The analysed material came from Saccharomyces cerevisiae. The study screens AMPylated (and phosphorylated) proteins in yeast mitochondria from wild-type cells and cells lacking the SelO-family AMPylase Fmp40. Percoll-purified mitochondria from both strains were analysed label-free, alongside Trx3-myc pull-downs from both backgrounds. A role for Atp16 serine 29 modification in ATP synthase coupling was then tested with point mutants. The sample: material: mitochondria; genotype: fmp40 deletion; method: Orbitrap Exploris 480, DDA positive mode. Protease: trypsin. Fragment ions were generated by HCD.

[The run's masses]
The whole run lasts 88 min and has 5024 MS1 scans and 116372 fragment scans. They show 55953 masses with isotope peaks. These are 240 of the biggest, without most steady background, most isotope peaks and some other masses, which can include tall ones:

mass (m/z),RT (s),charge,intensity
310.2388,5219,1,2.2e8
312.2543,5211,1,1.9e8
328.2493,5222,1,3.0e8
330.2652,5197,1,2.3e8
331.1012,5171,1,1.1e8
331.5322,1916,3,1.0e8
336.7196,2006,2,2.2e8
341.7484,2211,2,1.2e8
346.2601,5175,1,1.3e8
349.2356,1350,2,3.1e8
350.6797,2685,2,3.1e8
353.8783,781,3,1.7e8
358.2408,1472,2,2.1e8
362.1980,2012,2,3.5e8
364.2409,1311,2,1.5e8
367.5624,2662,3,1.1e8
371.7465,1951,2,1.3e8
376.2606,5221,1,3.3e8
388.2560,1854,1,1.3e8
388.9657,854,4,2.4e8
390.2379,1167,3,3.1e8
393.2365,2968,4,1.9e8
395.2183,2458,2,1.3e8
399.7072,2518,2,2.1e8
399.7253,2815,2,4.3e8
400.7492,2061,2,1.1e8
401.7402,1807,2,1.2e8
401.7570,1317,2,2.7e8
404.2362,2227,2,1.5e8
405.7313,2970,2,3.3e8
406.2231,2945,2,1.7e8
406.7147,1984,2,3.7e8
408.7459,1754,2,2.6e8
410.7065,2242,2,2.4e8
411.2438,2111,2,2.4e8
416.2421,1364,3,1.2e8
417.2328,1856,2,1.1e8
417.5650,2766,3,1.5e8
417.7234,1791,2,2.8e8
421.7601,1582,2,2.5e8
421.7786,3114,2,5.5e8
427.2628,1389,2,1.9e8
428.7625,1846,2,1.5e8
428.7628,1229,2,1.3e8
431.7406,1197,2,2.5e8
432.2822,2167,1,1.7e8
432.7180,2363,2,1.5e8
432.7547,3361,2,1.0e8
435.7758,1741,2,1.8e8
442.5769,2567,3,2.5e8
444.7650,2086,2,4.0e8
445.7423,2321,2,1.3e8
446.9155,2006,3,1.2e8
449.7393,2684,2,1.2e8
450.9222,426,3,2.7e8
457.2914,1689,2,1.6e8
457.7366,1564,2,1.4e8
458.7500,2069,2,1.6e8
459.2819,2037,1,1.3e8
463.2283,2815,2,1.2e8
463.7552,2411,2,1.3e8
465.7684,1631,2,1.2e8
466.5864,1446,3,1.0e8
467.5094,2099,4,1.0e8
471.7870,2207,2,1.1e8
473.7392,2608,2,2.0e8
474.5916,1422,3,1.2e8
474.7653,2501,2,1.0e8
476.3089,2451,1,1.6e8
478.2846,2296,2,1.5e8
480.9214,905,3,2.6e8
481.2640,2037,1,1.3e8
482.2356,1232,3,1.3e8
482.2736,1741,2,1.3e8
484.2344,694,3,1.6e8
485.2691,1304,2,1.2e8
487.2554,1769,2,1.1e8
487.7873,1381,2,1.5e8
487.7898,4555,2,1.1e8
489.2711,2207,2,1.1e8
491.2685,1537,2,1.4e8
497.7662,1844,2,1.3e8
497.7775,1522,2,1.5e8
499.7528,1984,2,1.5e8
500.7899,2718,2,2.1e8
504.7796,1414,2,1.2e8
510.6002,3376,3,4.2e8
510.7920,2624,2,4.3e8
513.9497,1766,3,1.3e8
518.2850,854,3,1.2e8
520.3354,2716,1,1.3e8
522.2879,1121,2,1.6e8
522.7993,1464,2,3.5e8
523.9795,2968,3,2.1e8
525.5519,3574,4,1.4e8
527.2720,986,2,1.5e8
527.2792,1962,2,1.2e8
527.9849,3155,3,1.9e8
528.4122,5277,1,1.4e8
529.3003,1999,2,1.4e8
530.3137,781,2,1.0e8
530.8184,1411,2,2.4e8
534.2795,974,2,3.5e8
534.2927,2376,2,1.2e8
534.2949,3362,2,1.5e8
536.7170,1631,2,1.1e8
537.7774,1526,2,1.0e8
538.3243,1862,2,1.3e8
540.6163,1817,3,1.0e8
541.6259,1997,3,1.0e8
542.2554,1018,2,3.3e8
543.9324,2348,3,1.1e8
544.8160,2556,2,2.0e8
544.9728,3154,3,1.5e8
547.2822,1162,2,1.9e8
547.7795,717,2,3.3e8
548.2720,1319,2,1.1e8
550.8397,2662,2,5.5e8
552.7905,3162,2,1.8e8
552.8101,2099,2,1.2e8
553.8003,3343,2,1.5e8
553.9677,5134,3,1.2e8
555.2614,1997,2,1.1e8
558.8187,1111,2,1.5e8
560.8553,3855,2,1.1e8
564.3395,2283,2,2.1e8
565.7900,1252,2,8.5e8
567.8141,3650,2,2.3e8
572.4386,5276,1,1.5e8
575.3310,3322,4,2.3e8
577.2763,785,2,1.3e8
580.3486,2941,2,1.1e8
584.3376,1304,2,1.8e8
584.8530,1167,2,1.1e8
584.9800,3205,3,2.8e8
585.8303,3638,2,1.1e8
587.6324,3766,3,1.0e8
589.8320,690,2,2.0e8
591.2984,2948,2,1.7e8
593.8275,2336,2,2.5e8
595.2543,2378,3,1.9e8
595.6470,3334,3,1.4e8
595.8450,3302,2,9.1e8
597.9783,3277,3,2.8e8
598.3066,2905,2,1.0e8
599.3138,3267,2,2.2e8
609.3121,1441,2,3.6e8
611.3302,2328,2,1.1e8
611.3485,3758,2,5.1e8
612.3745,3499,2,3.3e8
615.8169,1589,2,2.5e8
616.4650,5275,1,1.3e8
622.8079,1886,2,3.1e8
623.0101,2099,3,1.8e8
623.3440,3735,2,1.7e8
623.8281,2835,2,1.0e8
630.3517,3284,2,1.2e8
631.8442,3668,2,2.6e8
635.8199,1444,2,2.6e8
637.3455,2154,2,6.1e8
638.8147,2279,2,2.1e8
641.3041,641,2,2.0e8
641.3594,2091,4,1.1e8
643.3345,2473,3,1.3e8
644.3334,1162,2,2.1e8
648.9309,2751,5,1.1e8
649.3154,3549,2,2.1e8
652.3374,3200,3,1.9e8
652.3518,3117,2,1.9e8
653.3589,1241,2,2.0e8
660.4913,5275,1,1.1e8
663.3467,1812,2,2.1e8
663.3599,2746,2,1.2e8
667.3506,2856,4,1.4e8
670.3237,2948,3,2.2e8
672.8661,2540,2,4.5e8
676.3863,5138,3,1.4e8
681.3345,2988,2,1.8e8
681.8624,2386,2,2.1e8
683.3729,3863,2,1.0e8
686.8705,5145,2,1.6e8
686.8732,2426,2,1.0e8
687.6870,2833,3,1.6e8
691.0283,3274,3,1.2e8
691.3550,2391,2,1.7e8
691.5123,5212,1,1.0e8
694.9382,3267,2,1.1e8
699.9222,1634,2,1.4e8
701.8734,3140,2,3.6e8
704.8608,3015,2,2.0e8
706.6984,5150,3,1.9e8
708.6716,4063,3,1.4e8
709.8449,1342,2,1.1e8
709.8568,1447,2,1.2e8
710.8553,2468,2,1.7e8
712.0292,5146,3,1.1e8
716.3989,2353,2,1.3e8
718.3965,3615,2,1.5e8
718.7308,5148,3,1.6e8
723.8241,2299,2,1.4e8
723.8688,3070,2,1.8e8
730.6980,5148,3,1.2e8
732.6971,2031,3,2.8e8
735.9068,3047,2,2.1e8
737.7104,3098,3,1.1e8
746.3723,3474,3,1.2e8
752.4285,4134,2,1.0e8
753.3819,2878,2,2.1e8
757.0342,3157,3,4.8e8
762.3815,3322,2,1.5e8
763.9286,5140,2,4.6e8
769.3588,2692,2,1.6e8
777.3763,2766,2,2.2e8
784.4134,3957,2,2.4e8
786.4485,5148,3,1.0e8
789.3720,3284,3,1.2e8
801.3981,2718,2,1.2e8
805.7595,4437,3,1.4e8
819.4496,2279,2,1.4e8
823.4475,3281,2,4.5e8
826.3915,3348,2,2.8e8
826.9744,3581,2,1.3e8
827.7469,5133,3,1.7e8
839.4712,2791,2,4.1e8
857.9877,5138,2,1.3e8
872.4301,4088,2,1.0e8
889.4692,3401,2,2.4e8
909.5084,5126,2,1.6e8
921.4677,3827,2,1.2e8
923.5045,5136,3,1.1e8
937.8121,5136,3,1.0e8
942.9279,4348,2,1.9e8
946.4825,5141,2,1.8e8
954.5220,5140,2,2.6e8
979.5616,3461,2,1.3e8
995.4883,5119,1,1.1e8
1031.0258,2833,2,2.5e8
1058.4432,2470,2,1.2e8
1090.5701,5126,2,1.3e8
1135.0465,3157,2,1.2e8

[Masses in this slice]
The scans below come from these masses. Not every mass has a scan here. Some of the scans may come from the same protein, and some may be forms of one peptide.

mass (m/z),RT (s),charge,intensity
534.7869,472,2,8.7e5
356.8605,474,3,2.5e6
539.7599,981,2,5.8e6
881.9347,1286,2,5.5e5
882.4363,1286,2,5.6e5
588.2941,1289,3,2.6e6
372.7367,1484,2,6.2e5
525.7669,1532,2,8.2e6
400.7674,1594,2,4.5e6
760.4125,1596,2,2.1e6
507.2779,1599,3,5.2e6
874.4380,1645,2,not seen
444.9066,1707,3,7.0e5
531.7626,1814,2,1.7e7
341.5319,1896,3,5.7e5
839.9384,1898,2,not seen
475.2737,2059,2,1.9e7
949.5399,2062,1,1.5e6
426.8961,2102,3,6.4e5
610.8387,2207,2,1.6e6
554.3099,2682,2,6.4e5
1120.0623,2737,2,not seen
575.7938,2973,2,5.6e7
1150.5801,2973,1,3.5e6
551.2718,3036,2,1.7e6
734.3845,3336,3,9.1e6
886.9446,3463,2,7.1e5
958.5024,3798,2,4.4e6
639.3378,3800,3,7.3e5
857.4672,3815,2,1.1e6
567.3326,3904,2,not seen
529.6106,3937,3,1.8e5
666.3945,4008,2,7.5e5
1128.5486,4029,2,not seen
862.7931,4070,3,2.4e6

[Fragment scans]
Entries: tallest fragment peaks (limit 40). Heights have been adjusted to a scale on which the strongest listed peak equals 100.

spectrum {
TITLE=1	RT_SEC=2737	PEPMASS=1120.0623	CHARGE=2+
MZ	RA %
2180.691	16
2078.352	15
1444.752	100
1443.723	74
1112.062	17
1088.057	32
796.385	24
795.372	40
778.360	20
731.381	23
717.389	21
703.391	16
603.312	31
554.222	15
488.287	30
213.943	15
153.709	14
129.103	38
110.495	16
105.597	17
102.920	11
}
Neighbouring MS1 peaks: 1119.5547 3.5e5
Interpreted peaks:
ion	m/z
y4	488.287
y5 +D	603.312
y13	1443.723
b4	554.222
b6 +QL	795.372
y1-H2O	129.103
Putative peptide: KYM(ox)DQLPVSSELDIDQNVK selected as M+1 [toss-up]

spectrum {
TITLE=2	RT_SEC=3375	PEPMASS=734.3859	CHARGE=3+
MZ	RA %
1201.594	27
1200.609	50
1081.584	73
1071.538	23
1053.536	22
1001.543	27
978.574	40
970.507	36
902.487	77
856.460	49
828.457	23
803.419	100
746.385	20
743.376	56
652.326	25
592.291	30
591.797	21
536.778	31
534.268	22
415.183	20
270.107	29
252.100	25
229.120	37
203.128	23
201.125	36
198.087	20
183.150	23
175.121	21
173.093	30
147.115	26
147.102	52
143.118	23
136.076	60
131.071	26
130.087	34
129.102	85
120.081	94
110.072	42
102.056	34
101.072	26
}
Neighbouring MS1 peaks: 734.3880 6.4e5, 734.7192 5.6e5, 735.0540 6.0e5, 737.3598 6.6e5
Interpreted peaks:
ion	m/z
y1 +K	147.115
y6	746.385
y7 +G	803.419
y8 +V	902.487
y9 +V	1001.543
b7	743.376
b8 +L	856.460
b9 +N	970.507
b10 +T	1071.538
b11 +E	1200.609
y1-H2O	129.102
y1-NH3	130.087
b10-H2O	1053.536
b11-H2O 2+	591.797
b11-NH3 2+	592.291
a1	102.056
int(GIED)	415.183
Putative peptide: ERAELSGLNTEVVGIEDIEK [very likely]

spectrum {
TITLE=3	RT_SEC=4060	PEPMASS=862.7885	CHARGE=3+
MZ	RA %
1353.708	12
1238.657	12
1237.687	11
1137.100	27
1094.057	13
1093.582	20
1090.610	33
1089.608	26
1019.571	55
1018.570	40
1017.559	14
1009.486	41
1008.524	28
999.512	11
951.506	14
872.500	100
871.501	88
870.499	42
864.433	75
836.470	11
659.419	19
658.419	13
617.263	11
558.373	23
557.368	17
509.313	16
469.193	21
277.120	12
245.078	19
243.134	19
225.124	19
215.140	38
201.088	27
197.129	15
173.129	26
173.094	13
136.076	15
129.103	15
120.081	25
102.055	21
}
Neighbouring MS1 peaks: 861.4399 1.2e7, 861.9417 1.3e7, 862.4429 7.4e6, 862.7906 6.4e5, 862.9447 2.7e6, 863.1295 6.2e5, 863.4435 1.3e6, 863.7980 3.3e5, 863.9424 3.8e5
Interpreted peaks: none made
Putative peptide: not identified

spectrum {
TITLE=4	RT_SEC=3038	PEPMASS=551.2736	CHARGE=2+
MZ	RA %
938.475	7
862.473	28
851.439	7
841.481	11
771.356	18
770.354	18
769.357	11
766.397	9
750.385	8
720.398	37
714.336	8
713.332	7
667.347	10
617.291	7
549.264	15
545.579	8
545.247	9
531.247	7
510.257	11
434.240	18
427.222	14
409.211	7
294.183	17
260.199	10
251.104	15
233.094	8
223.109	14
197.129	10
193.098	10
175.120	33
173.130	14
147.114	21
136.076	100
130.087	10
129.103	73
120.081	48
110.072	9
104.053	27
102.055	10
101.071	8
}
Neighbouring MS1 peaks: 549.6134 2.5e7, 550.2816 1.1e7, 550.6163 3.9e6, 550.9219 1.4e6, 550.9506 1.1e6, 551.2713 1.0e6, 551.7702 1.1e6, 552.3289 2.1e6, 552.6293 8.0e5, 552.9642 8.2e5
Interpreted peaks:
ion	m/z
y1 +K	147.114
y2 +F	294.183
y3 +D	409.211
y4 +T	510.257
y6 +PL	720.398
y7 +M	851.439
y8 +S	938.475
b2 +YS	251.104
y1-H2O	129.103
y1-NH3	130.087
b2-H2O	233.094
a2	223.109
int(PLTD)	427.222
immonium M	104.053
immonium F	120.081
immonium Y	136.076
Putative peptide: YSMPLTDFK [very likely]

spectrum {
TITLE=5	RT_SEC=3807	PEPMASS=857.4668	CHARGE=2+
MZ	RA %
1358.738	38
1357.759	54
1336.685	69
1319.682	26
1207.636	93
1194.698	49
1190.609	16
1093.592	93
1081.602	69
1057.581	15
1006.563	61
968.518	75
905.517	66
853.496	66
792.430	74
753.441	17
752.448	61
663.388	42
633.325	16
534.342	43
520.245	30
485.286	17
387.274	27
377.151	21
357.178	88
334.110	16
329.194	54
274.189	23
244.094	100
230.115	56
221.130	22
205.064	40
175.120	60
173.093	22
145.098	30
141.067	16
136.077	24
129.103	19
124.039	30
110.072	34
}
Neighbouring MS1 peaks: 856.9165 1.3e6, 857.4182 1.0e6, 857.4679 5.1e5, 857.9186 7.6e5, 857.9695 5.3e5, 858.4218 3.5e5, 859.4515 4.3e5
Interpreted peaks:
ion	m/z
y1 +R	175.120
y3 +PG	329.194
y5 +GV	485.286
y8 +PGI	752.448
y9 +T	853.496
y10 +D	968.518
y11 +I	1081.602
y12 +L	1194.698
y13 +Y	1357.759
b2 +NE	244.094
b3 +I	357.178
b4 +Y	520.245
b5 +L	633.325
immonium Y	136.077
Putative peptide: NEIYLIDTPGIGVPGR [near certain]
Likely co-fragmented peptide: TAGM(ox)ENSTLEEFLVR/2 at m/z 856.92, with b2 173.093, b3 230.115, y2 274.189, b4 377.151, y3 387.274, y4 534.342, y5 663.388, y6 792.430, y7 905.517, y8 1006.563, y9 1093.592, y10 1207.636, y11 1336.685

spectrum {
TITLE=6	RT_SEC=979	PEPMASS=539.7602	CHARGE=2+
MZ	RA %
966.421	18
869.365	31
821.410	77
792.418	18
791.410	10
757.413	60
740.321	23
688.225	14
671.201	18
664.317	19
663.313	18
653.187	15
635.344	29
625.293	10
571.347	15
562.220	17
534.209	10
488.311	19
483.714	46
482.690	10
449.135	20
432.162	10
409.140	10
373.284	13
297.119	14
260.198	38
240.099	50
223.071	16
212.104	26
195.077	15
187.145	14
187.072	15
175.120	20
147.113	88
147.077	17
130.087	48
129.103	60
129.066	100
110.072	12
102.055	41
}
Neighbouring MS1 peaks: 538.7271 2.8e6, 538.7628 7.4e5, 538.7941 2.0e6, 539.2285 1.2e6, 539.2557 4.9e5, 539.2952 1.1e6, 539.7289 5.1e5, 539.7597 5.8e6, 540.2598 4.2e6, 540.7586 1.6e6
Interpreted peaks:
ion	m/z
y1 +K	147.113
y2 +I	260.198
y3 +I	373.284
y4 +D	488.311
y5 +M(ox)	635.344
y7 +GE	821.410
y1-H2O	129.103
y1-NH3	130.087
y5-CH4SO	571.347
y7-CH4SO	757.413
b2-H2O	240.099
b3-H2O	297.119
b6-H2O	688.225
a1	102.055
int(GEM(ox)D)	449.135
Putative peptide: EQGEM(ox)DIIK [near certain]
Likely co-fragmented peptide: LPEDESYAR/2 at m/z 540.26, with y1 175.120, y5 625.293, y6 740.321, y7 869.365, y8 966.421

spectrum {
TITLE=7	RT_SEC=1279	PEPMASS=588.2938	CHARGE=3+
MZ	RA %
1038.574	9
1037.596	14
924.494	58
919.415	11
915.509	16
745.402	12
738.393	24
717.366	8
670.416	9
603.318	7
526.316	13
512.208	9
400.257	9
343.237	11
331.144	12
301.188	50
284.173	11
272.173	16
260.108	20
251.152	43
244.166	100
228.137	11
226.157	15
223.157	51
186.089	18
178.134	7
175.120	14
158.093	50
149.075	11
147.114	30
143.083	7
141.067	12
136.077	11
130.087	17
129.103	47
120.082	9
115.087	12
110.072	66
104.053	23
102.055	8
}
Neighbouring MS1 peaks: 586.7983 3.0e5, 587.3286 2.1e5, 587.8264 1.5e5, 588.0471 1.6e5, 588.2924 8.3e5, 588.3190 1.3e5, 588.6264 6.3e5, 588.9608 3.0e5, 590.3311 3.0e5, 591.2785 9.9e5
Interpreted peaks:
ion	m/z
y1 +K	147.114
y2 +P	244.166
y3 +V	343.237
y6 +DIV	670.416
b2 +NA	186.089
y1-H2O	129.103
y1-NH3	130.087
y2-H2O	226.157
a2	158.093
immonium E	102.055
immonium M	104.053
Putative peptide: NATGM(ox)KEDETDIVVPK [very likely]

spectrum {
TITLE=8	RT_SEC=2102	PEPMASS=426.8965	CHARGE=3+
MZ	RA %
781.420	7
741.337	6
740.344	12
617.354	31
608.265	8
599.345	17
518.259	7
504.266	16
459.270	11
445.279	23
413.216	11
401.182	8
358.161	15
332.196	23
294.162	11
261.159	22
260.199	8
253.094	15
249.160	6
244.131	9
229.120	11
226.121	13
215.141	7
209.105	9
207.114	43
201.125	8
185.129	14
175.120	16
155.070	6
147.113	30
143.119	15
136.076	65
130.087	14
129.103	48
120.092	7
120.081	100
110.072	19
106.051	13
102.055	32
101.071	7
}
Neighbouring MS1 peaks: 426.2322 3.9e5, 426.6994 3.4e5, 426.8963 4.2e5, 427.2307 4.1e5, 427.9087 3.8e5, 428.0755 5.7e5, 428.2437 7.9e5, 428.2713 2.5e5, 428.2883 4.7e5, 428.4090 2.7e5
Interpreted peaks:
ion	m/z
y1 +K	147.113
y2 +N	261.159
y3 +A	332.196
y4 +L	445.279
b2 +KD	244.131
y1-H2O	129.103
y1-NH3	130.087
b2-H2O	226.121
immonium E	102.055
immonium F	120.081
Putative peptide: KDSINEFLANK [near certain]

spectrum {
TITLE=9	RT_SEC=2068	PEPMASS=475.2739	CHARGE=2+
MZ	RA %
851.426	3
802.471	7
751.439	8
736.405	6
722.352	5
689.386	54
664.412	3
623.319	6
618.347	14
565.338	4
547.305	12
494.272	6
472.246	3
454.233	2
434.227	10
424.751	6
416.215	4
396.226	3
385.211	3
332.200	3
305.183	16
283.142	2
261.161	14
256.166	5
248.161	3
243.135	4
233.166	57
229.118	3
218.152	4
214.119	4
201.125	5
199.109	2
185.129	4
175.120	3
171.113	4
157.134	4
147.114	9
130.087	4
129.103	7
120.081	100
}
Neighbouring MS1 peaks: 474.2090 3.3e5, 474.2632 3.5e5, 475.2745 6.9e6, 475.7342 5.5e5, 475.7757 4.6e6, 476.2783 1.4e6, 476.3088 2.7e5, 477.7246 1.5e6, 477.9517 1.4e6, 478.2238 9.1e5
Interpreted peaks:
ion	m/z
y1 +K	147.114
y2 +A	218.152
y3 +S	305.183
y4 +E	434.227
y5 +I	547.305
y6 +A	618.347
y7 +A	689.386
y8 +L	802.471
b2 +FL	261.161
b3 +A	332.200
y1-H2O	129.103
y1-NH3	130.087
y2-NH3	201.125
y4-H2O	416.215
a2	233.166
int(LA-CO)	157.134
int(LA)	185.129
int(IE)	243.135
int(LAA)	256.166
int(AAIE)	385.211
immonium F	120.081
Putative peptide: FLAAIESAK [near certain]

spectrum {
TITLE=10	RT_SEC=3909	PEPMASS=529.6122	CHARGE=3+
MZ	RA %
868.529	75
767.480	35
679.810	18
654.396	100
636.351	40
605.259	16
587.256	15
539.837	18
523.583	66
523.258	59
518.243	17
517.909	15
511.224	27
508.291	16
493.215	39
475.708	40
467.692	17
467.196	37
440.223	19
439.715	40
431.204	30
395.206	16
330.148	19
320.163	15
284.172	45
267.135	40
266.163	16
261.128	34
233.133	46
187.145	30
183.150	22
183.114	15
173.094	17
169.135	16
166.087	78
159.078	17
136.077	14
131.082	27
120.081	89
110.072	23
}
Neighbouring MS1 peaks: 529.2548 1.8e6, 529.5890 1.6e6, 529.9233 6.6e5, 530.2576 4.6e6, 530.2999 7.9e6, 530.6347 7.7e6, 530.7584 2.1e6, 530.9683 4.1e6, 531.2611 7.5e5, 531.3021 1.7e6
Interpreted peaks: none made
Putative peptide: unknown

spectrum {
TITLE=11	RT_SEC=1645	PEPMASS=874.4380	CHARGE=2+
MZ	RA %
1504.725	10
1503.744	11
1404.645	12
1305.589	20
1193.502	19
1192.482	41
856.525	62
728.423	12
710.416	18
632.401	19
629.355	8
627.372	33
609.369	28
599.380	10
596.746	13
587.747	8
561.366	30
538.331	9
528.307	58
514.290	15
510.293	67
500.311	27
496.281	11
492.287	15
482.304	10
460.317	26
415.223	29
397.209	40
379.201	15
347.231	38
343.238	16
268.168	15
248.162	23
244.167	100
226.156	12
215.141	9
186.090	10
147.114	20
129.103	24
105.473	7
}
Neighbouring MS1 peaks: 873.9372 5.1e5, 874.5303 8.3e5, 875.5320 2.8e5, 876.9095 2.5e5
Interpreted peaks:
ion	m/z
y1 +K	147.114
y2 +P	244.167
y3 +V	343.238
b2 +NA	186.090
b11	1192.482
b11 2+	596.746
b12 +I	1305.589
b13 +V	1404.645
y1-H2O	129.103
y2-H2O	226.156
b11-H2O 2+	587.747
Putative peptide: NATGMKEDETDIVVPK selected as M+1 [very likely]

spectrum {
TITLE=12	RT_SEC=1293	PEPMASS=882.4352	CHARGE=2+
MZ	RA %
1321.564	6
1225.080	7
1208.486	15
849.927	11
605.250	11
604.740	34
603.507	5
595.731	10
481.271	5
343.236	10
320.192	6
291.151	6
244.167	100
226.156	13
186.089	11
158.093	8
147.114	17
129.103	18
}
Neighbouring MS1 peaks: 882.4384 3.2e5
Interpreted peaks:
ion	m/z
y1 +K	147.114
y2 +P	244.167
y3 +V	343.236
b2 +NA	186.089
b11	1208.486
b11 2+	604.740
b12 +I	1321.564
y1-H2O	129.103
y2-H2O	226.156
b11-H2O 2+	595.731
a2	158.093
Putative peptide: NATGM(ox)KEDETDIVVPK selected as M+1 [very likely]

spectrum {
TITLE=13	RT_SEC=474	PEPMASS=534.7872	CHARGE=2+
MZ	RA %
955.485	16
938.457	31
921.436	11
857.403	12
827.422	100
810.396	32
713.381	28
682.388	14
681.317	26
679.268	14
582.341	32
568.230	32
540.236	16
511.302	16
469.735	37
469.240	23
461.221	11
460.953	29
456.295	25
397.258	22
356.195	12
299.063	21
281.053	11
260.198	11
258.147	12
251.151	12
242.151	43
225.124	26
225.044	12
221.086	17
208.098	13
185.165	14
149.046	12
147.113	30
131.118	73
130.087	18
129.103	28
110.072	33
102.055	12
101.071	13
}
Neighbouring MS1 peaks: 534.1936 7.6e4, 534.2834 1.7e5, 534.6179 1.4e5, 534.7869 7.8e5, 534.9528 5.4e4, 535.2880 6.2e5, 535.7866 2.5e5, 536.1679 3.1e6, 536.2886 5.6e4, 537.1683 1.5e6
Interpreted peaks:
ion	m/z
y1 +K	147.113
y2 +I	260.198
y3 +H	397.258
y4 +N	511.302
y5 +A	582.341
y6 +M	713.381
y7 +N	827.422
y8 +Q	955.485
b2 +IQ	242.151
b3 +N	356.195
y1-H2O	129.103
y1-NH3	130.087
y7-NH3	810.396
y8-NH3	938.457
y8-NH3 2+	469.735
b2-NH3	225.124
int(HI)	251.151
immonium Q	101.071
immonium H	110.072
Putative peptide: IQNMANHIK [near certain]

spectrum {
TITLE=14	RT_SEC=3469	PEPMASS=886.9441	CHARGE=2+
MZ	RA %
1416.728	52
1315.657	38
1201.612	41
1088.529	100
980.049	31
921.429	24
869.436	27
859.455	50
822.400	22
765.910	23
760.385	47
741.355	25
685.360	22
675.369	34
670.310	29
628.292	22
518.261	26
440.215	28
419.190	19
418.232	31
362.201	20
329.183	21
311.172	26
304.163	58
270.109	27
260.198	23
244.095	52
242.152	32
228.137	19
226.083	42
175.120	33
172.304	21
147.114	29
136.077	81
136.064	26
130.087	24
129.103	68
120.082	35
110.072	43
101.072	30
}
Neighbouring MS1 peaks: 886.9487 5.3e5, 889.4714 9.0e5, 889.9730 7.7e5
Interpreted peaks:
ion	m/z
y1 +R	175.120
y2 +E	304.163
y3 +D	419.190
y4 +V	518.261
y6 +LE	760.385
y7 +V	859.455
y9 +ND	1088.529
y10 +I	1201.612
y11 +N	1315.657
b2 +EN	244.095
b6	685.360
b2-H2O	226.083
b4-H2O	440.215
a3	329.183
int(NL)	228.137
Putative peptide: ENLTNINDVLEVDER [near certain]

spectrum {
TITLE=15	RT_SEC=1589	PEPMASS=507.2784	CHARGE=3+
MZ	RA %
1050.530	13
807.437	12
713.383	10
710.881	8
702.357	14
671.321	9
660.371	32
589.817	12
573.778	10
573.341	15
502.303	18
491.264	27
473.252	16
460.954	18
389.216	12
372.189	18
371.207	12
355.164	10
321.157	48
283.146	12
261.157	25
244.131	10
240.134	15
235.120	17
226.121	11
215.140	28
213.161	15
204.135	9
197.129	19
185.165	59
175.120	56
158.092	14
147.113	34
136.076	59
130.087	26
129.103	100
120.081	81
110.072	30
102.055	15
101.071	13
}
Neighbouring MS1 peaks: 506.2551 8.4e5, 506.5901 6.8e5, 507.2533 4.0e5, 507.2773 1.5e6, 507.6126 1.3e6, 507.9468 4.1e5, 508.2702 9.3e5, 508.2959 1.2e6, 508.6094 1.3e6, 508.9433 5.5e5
Interpreted peaks:
ion	m/z
y1 +K	147.113
y2 +N	261.157
y3 +Q	389.216
y4 +L	502.303
y5 +A	573.341
y6 +S	660.371
y7 +F	807.437
y9 +DQ	1050.530
y10 2+ +K	589.817
y12 2+ +LE	710.881
b2 +VL	213.161
b6	713.383
y1-H2O	129.103
y1-NH3	130.087
y2-NH3	244.131
y3-H2O	371.207
y3-NH3	372.189
y12-NH3 2+	702.357
a2	185.165
immonium Q	101.071
immonium E	102.055
immonium F	120.081
Putative peptide: VLEKDQFSALQNK [near certain]

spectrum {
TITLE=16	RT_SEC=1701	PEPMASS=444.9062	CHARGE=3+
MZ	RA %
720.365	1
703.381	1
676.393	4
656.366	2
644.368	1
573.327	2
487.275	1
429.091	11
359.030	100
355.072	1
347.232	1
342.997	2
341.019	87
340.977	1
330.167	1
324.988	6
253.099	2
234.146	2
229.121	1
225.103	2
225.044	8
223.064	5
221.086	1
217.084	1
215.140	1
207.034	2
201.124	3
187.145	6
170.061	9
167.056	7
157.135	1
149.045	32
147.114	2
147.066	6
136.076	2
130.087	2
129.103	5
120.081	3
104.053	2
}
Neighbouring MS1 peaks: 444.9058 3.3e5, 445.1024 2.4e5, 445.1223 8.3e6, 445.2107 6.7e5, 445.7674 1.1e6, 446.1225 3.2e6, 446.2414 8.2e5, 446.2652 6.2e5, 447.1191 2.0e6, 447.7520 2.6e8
Interpreted peaks:
ion	m/z
y1 +K	147.114
y9 2+	487.275
b2 +DL	229.121
y1-H2O	129.103
y1-NH3	130.087
a2	201.124
immonium M	104.053
immonium Y	136.076
Putative peptide: DLMPGNKPYIGK [very likely]

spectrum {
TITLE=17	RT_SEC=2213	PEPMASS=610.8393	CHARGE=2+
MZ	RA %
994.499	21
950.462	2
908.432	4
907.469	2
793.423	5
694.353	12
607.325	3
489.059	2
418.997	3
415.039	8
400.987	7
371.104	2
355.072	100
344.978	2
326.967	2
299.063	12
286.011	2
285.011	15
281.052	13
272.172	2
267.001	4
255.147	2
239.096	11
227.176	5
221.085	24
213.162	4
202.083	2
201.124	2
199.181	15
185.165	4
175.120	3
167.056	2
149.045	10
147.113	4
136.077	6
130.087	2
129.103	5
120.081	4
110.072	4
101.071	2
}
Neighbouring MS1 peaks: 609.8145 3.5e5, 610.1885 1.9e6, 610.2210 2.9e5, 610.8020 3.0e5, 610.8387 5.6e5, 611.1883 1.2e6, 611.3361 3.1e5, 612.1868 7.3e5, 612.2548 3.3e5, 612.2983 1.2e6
Interpreted peaks:
ion	m/z
y1 +R	175.120
y2 +P	272.172
y5 +SFT	607.325
y6 +S	694.353
y7 +V	793.423
y8 +N	907.469
y9 +S	994.499
b2 +II	227.176
y2-NH3	255.147
a2	199.181
immonium F	120.081
Putative peptide: IISNVSSFTPR [near certain]

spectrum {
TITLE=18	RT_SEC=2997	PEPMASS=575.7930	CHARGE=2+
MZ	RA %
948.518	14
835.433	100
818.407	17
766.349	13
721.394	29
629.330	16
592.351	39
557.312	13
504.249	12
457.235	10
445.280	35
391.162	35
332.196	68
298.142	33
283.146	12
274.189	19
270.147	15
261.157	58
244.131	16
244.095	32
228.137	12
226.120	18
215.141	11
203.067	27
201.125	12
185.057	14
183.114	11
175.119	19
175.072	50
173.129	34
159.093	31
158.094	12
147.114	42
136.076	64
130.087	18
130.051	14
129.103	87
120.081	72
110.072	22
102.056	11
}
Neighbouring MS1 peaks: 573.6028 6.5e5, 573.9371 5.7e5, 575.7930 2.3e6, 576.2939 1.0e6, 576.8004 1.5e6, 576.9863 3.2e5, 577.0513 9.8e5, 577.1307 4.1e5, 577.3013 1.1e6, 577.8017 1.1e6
Against scan 8, this peptide measures about 128.10 Da lighter. The peaks in common include that scan's y1, y2, y3 and y4.
Interpreted peaks:
ion	m/z
y1 +K	147.114
y2 +N	261.157
y3 +A	332.196
y4 +L	445.280
y5 +F	592.351
y6 +E	721.394
y7 +N	835.433
y8 +I	948.518
b2 +DS	203.067
y1-H2O	129.103
y1-NH3	130.087
y2-NH3	244.131
y7-NH3	818.407
b2-H2O	185.057
b3-H2O	298.142
a2	175.072
int(SI-CO)	173.129
int(SI-H2O)	183.114
int(SI)	201.125
int(IN)	228.137
int(NE)	244.095
int(NEF)	391.162
int(INEF)	504.249
immonium E	102.056
immonium F	120.081
Putative peptide: DSINEFLANK [near certain]

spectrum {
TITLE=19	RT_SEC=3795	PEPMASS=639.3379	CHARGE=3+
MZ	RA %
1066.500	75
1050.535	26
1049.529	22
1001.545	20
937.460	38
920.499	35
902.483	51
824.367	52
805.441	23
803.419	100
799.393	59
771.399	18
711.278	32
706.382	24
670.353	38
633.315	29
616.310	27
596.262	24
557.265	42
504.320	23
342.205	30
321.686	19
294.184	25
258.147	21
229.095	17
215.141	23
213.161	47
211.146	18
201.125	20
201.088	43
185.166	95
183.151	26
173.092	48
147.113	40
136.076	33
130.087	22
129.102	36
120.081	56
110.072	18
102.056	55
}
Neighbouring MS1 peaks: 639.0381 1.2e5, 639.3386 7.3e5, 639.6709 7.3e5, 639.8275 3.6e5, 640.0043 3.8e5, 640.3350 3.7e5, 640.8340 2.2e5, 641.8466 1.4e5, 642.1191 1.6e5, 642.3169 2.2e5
Compared with scan 2, this peptide measures about 285.14 Da lighter. Shared peaks include scan 2's y1, y7, y8 and y9.
Interpreted peaks:
ion	m/z
y1 +K	147.113
y5	633.315
y7 +GI	803.419
y8 +V	902.483
y9 +V	1001.545
b2 +AE	201.088
y1-H2O	129.102
y1-NH3	130.087
y2-H2O	258.147
a2	173.092
immonium E	102.056
Putative peptide: AELSGLNTEVVGIEDIEK [very likely]

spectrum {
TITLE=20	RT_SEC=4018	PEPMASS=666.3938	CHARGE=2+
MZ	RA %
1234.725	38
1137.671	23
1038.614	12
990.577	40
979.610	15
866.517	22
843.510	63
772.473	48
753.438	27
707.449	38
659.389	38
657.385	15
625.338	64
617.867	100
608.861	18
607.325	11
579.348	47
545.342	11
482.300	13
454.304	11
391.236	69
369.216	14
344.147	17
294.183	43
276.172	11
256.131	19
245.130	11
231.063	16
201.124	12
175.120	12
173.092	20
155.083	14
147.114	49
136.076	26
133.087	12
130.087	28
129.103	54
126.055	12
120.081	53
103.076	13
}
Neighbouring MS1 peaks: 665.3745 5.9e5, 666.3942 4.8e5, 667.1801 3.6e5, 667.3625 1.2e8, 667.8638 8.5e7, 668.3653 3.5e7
Interpreted peaks:
ion	m/z
y1 +R	175.120
y7	866.517
y8 +I	979.610
b3 +SPA	256.131
b11 2+	579.348
precursor-H2O 2+	657.385
Putative peptide: SPAPIVPREPLR [long shot]

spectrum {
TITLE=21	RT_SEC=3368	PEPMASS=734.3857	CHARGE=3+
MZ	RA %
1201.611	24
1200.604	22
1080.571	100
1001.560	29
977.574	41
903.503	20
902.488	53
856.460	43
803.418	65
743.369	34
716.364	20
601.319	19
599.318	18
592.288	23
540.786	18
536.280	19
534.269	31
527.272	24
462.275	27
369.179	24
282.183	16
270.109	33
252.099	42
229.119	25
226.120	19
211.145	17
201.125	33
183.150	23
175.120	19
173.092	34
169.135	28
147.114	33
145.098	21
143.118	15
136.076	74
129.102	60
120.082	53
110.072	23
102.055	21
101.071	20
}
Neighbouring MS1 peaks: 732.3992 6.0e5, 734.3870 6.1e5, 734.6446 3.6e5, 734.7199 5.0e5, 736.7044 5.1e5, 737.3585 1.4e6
The same precursor as scan 2 and at about the same time. Shared peaks include scan 2's b7, b8, b11, y1, y7, y8 and y9.
Interpreted peaks:
ion	m/z
y1 +K	147.114
y7	803.418
y8 +V	902.488
y9 +V	1001.560
b5	599.318
b7 +SG	743.369
b8 +L	856.460
b10 2+ +NT	536.280
b11 +E	1200.604
y1-H2O	129.102
b10-H2O 2+	527.272
b11-NH3 2+	592.288
a1	102.055
b11 M+1	1201.611
Putative peptide: ERAELSGLNTEVVGIEDIEK [very likely]

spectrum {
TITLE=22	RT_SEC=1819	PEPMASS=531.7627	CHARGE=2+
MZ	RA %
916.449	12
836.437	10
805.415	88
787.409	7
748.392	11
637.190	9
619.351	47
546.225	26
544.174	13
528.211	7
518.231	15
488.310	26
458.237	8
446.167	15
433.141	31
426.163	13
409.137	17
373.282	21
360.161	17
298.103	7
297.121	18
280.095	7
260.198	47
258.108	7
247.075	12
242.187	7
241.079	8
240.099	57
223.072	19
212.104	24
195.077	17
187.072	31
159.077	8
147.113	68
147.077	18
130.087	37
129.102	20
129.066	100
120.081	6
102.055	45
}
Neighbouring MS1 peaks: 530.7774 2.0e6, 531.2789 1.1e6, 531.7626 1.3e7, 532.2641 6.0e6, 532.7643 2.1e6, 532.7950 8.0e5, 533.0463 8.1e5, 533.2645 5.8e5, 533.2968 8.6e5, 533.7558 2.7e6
Against scan 6, the neutral mass is about 16.00 Da lighter. Recurring here: scan 6's y1, y2, y3 and y4. Shifted by that mass: scan 6's y5 to 619.351, y7 to 805.415.
Interpreted peaks:
ion	m/z
y1 +K	147.113
y2 +I	260.198
y3 +I	373.282
y4 +D	488.310
y5 +M	619.351
y6 +E	748.392
y7 +G	805.415
b2 +EQ	258.108
y1-H2O	129.102
y1-NH3	130.087
y2-H2O	242.187
y7-H2O	787.409
y8-NH3	916.449
y8-H2O 2+	458.237
b2-H2O	240.099
b3-H2O	297.121
b3-NH3	298.103
b4-H2O	426.163
a1	102.055
int(GE-CO)	159.077
int(GE)	187.072
int(MD)	247.075
int(MDI)	360.161
int(GEMD)	433.141
Putative peptide: EQGEMDIIK [near certain]

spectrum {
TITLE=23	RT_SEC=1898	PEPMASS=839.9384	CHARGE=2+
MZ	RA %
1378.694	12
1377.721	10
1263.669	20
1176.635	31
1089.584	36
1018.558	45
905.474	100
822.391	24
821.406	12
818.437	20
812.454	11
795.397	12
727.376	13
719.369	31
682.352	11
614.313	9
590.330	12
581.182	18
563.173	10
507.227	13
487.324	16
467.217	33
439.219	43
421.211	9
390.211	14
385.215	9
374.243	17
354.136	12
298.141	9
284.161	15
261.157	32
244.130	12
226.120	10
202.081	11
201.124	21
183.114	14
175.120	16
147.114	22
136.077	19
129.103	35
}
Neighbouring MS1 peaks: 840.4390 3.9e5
Interpreted peaks:
ion	m/z
y1 +R	175.120
y3 +TN	390.211
y5 +TV	590.330
y6 +E	719.369
y7 +V	818.437
y8 +S	905.474
y9 +I	1018.558
y10 +A	1089.584
y11 +S	1176.635
y12 +S	1263.669
y13 +N	1377.721
b2 +VT	201.124
b2-H2O	183.114
b3-H2O	284.161
int(NS)	202.081
Putative peptide: VTTNSSAISVETVTNR [near certain]

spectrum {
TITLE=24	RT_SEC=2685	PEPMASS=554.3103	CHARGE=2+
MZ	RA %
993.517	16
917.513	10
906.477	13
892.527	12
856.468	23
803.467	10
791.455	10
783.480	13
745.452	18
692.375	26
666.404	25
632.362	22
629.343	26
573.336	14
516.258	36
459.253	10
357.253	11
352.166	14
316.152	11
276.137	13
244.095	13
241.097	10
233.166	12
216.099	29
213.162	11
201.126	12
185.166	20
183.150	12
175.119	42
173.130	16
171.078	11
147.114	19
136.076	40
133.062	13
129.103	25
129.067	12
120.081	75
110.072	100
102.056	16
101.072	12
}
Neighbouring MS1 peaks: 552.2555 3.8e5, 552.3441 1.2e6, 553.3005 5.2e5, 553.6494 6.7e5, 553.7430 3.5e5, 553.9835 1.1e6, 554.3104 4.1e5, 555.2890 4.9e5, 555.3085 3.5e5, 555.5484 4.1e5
Interpreted peaks:
ion	m/z
y1 +K	147.114
y3 +PL	357.253
y6 +STS	632.362
y7 +L	745.452
y8 +F	892.527
b2 +TN	216.099
y1-H2O	129.103
immonium F	120.081
Putative peptide: TNFLSTSPLK [near certain]

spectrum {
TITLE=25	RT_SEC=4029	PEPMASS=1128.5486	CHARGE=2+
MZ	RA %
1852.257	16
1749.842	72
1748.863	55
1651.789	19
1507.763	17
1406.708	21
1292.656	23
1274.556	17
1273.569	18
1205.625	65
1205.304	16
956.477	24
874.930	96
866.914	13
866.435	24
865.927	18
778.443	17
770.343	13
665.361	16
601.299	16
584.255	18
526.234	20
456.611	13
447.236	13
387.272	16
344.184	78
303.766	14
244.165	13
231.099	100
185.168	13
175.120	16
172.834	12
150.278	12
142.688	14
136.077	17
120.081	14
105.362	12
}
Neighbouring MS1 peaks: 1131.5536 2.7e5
Interpreted peaks:
ion	m/z
y1 +R	175.120
y3 +VL	387.272
y5 +YD	665.361
y6 +I	778.443
y10	1205.625
y11 +S	1292.656
y12 +N	1406.708
y13 +T	1507.763
y15 +GS	1651.789
y16 +P	1748.863
y16 2+	874.930
y17 2+ +Y	956.477
b2 +TE	231.099
b3 +L	344.184
y16-H2O 2+	865.927
y16-NH3 2+	866.435
immonium Y	136.077
Putative peptide: TELYPGSTNSPTNDIYDVLR selected as M+1 [near certain]

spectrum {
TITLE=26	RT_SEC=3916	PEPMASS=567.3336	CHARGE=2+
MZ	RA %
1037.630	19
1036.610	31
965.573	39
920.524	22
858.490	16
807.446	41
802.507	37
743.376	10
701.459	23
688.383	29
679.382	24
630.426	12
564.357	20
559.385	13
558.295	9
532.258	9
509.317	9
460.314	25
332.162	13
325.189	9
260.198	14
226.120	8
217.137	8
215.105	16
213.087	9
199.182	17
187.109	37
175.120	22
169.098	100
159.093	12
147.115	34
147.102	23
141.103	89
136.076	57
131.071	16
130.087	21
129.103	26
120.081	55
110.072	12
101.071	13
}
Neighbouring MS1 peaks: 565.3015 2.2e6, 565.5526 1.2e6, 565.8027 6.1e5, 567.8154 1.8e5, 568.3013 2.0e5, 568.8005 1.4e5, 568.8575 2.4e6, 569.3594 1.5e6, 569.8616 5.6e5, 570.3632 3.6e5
Interpreted peaks:
ion	m/z
y1 +K	147.115
y2 +L	260.198
y4 +SL	460.314
y5 +V	559.385
y6 +A	630.426
y7 +A	701.459
y8 +T	802.507
y9 +Y	965.573
y10 +A	1036.610
b2 +PA	169.098
b3 +Y	332.162
y1-H2O	129.103
y1-NH3	130.087
b8-H2O	743.376
a2	141.103
int(VS)	187.109
immonium Y	136.076
Putative peptide: PAYTAAVSLLK [near certain]

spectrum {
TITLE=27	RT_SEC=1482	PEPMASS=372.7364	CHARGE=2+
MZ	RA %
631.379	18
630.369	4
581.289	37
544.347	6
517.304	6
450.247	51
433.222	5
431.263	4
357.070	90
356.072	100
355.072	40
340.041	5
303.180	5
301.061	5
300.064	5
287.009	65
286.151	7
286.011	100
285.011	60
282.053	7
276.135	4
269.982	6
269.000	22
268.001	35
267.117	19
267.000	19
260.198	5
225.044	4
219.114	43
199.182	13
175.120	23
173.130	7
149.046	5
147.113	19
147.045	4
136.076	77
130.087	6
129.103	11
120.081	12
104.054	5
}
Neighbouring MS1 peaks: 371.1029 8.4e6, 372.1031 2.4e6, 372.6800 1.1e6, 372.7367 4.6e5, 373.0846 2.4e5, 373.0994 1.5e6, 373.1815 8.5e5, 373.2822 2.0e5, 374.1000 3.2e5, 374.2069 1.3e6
Interpreted peaks:
ion	m/z
y1 +K	147.113
y4 +ANV	431.263
y5 +L	544.347
y6 +S	631.379
y1-H2O	129.103
y1-NH3	130.087
a2	173.130
Putative peptide: ISLANVK [very likely]

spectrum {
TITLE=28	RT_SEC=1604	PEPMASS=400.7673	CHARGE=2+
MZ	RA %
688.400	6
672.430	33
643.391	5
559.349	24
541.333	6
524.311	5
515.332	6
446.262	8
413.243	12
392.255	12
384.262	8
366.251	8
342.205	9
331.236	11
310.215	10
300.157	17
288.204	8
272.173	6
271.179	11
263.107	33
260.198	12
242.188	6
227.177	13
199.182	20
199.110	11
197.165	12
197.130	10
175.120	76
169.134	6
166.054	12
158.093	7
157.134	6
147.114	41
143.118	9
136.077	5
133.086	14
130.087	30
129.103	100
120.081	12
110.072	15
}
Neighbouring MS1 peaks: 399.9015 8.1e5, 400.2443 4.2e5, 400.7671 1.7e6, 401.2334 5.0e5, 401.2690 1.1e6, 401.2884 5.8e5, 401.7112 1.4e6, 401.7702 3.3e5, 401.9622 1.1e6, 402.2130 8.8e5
Interpreted peaks:
ion	m/z
y1 +K	147.114
y2 +L	260.198
y3 +A	331.236
y4 +D	446.262
y5 +L	559.349
y6 +L	672.430
b2 +KL	242.188
b5 +LDA	541.333
y1-H2O	129.103
y1-NH3	130.087
b5-NH3	524.311
precursor-NH3 2+	392.255
int(LDA)	300.157
int(LLD)	342.205
int(LLDA)	413.243
Putative peptide: KLLDALK [near certain]

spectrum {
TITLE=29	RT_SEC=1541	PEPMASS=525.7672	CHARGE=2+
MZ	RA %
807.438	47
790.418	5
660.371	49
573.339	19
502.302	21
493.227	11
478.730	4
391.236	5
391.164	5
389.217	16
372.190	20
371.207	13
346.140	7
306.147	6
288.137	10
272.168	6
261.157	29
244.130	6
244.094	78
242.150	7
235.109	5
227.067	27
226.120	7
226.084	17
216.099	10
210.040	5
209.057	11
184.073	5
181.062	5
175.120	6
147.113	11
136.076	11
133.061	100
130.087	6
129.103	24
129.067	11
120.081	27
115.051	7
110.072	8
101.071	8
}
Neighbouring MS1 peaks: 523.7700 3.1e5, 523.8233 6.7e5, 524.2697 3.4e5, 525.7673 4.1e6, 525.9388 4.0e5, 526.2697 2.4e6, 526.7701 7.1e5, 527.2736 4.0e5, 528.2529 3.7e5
Compared with scan 15, this peptide measures about 469.29 Da lighter. Recurring here: that scan's y1, y2, y3, y4, y5, y6 and y7. Shifted by that mass: scan 15's b6 to 244.094 (b2 here).
Interpreted peaks:
ion	m/z
y1 +K	147.113
y2 +N	261.157
y3 +Q	389.217
y4 +L	502.302
y5 +A	573.339
y6 +S	660.371
y7 +F	807.438
b2 +DQ	244.094
b3 +F	391.164
y1-H2O	129.103
y1-NH3	130.087
y2-NH3	244.130
y3-H2O	371.207
y3-NH3	372.190
y7-NH3	790.418
b2-H2O	226.084
b2-NH3	227.067
a2	216.099
int(FS)	235.109
int(LQ)	242.150
int(FSA-H2O)	288.137
int(FSA)	306.147
immonium Q	101.071
immonium F	120.081
Putative peptide: DQFSALQNK [near certain]

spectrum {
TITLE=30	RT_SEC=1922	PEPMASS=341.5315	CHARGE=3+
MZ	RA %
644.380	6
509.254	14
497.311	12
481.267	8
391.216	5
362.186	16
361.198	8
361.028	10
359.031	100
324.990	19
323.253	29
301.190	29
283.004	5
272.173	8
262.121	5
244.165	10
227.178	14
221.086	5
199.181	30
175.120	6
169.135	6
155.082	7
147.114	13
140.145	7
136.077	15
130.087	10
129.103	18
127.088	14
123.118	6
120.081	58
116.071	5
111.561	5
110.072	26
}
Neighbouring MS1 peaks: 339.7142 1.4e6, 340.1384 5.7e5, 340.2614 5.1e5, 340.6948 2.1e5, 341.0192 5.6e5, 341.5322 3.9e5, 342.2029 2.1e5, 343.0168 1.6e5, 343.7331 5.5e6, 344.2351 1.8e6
Interpreted peaks:
ion	m/z
y1 +K	147.114
y2 +P	244.165
y3 +G	301.190
y5 +PV	497.311
y6 +F	644.380
y7 2+ +H	391.216
y1-H2O	129.103
y1-NH3	130.087
b3-H2O	361.198
b3-NH3	362.186
b4-NH3	509.254
immonium H	110.072
immonium F	120.081
Putative peptide: QLHFPVGPK [near certain]

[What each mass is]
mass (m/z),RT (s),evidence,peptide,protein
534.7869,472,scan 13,IQNMANHIK,MRPS28
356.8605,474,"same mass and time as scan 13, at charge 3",IQNMANHIK,MRPS28
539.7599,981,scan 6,EQGEM(ox)DIIK,AIM41
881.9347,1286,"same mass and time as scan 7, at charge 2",NATGM(ox)KEDETDIVVPK,INA22
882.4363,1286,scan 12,NATGM(ox)KEDETDIVVPK selected as M+1,INA22
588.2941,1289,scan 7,NATGM(ox)KEDETDIVVPK,INA22
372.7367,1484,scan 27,ISLANVK,DED1
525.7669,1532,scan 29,DQFSALQNK,YPR098C
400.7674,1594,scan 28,KLLDALK,AIM41
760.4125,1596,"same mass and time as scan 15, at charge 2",VLEKDQFSALQNK,YPR098C
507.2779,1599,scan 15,VLEKDQFSALQNK,YPR098C
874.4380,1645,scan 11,NATGMKEDETDIVVPK selected as M+1,INA22
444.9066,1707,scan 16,DLMPGNKPYIGK,MTG1
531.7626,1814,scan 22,EQGEMDIIK,AIM41
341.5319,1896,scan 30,QLHFPVGPK,LAM6
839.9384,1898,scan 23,VTTNSSAISVETVTNR,LAM6
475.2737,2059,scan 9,FLAAIESAK,MRPS28
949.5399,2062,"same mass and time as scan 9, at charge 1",FLAAIESAK,MRPS28
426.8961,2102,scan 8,KDSINEFLANK,AIM41
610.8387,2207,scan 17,IISNVSSFTPR,MTG1
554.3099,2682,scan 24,TNFLSTSPLK,SDH3
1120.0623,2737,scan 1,KYM(ox)DQLPVSSELDIDQNVK selected as M+1 (uncertain),"AIM41, if the peptide is right"
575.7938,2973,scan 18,DSINEFLANK,AIM41
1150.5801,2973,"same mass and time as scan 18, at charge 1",DSINEFLANK,AIM41
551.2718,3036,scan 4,YSMPLTDFK,MTG1
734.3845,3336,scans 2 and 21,ERAELSGLNTEVVGIEDIEK,MRPS28
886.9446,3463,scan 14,ENLTNINDVLEVDER,LAM6
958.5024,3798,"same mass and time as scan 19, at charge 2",AELSGLNTEVVGIEDIEK,MRPS28
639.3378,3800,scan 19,AELSGLNTEVVGIEDIEK,MRPS28
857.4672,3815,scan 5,NEIYLIDTPGIGVPGR,MTG1
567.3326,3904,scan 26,PAYTAAVSLLK,AIM41
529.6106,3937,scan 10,unlabelled,-
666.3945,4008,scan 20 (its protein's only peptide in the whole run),SPAPIVPREPLR (only a guess),"BBP1, if the peptide is right (rests on one peptide)"
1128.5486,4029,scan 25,TELYPGSTNSPTNDIYDVLR selected as M+1,MTG1
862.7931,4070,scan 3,unlabelled,-

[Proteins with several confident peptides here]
- Scans 2, 9, 13, 19 and 21: 4 peptides of Small ribosomal subunit protein uS15m (MRPS28, P21771). These scans cover residues 101-109, 111-130 and 185-193 of its 286 residues.
- Scans 4, 5, 16, 17 and 25: 5 peptides of Mitochondrial GTPase 1 (MTG1, Q03151). These scans cover residues 11-21, 27-35, 92-103, 215-230 and 274-293 of its 367 residues.
- Scans 6, 8, 18, 22, 26 and 28: 5 peptides of Altered inheritance of mitochondria protein 41, mitochondrial (AIM41, Q12032). These scans cover residues 23-33, 87-97, 105-113 and 133-139 of its 185 residues. Scan 1 may belong here too.
- Scans 14, 23 and 30: 3 peptides of Membrane-anchored lipid-binding protein LAM6 (LAM6, Q08001). These scans cover residues 230-245, 268-282 and 468-476 of its 693 residues.
- Scans 15 and 29: 2 peptides of Uncharacterized mitochondrial outer membrane protein YPR098C (YPR098C, Q06089). These scans cover residues 34-46 of its 161 residues.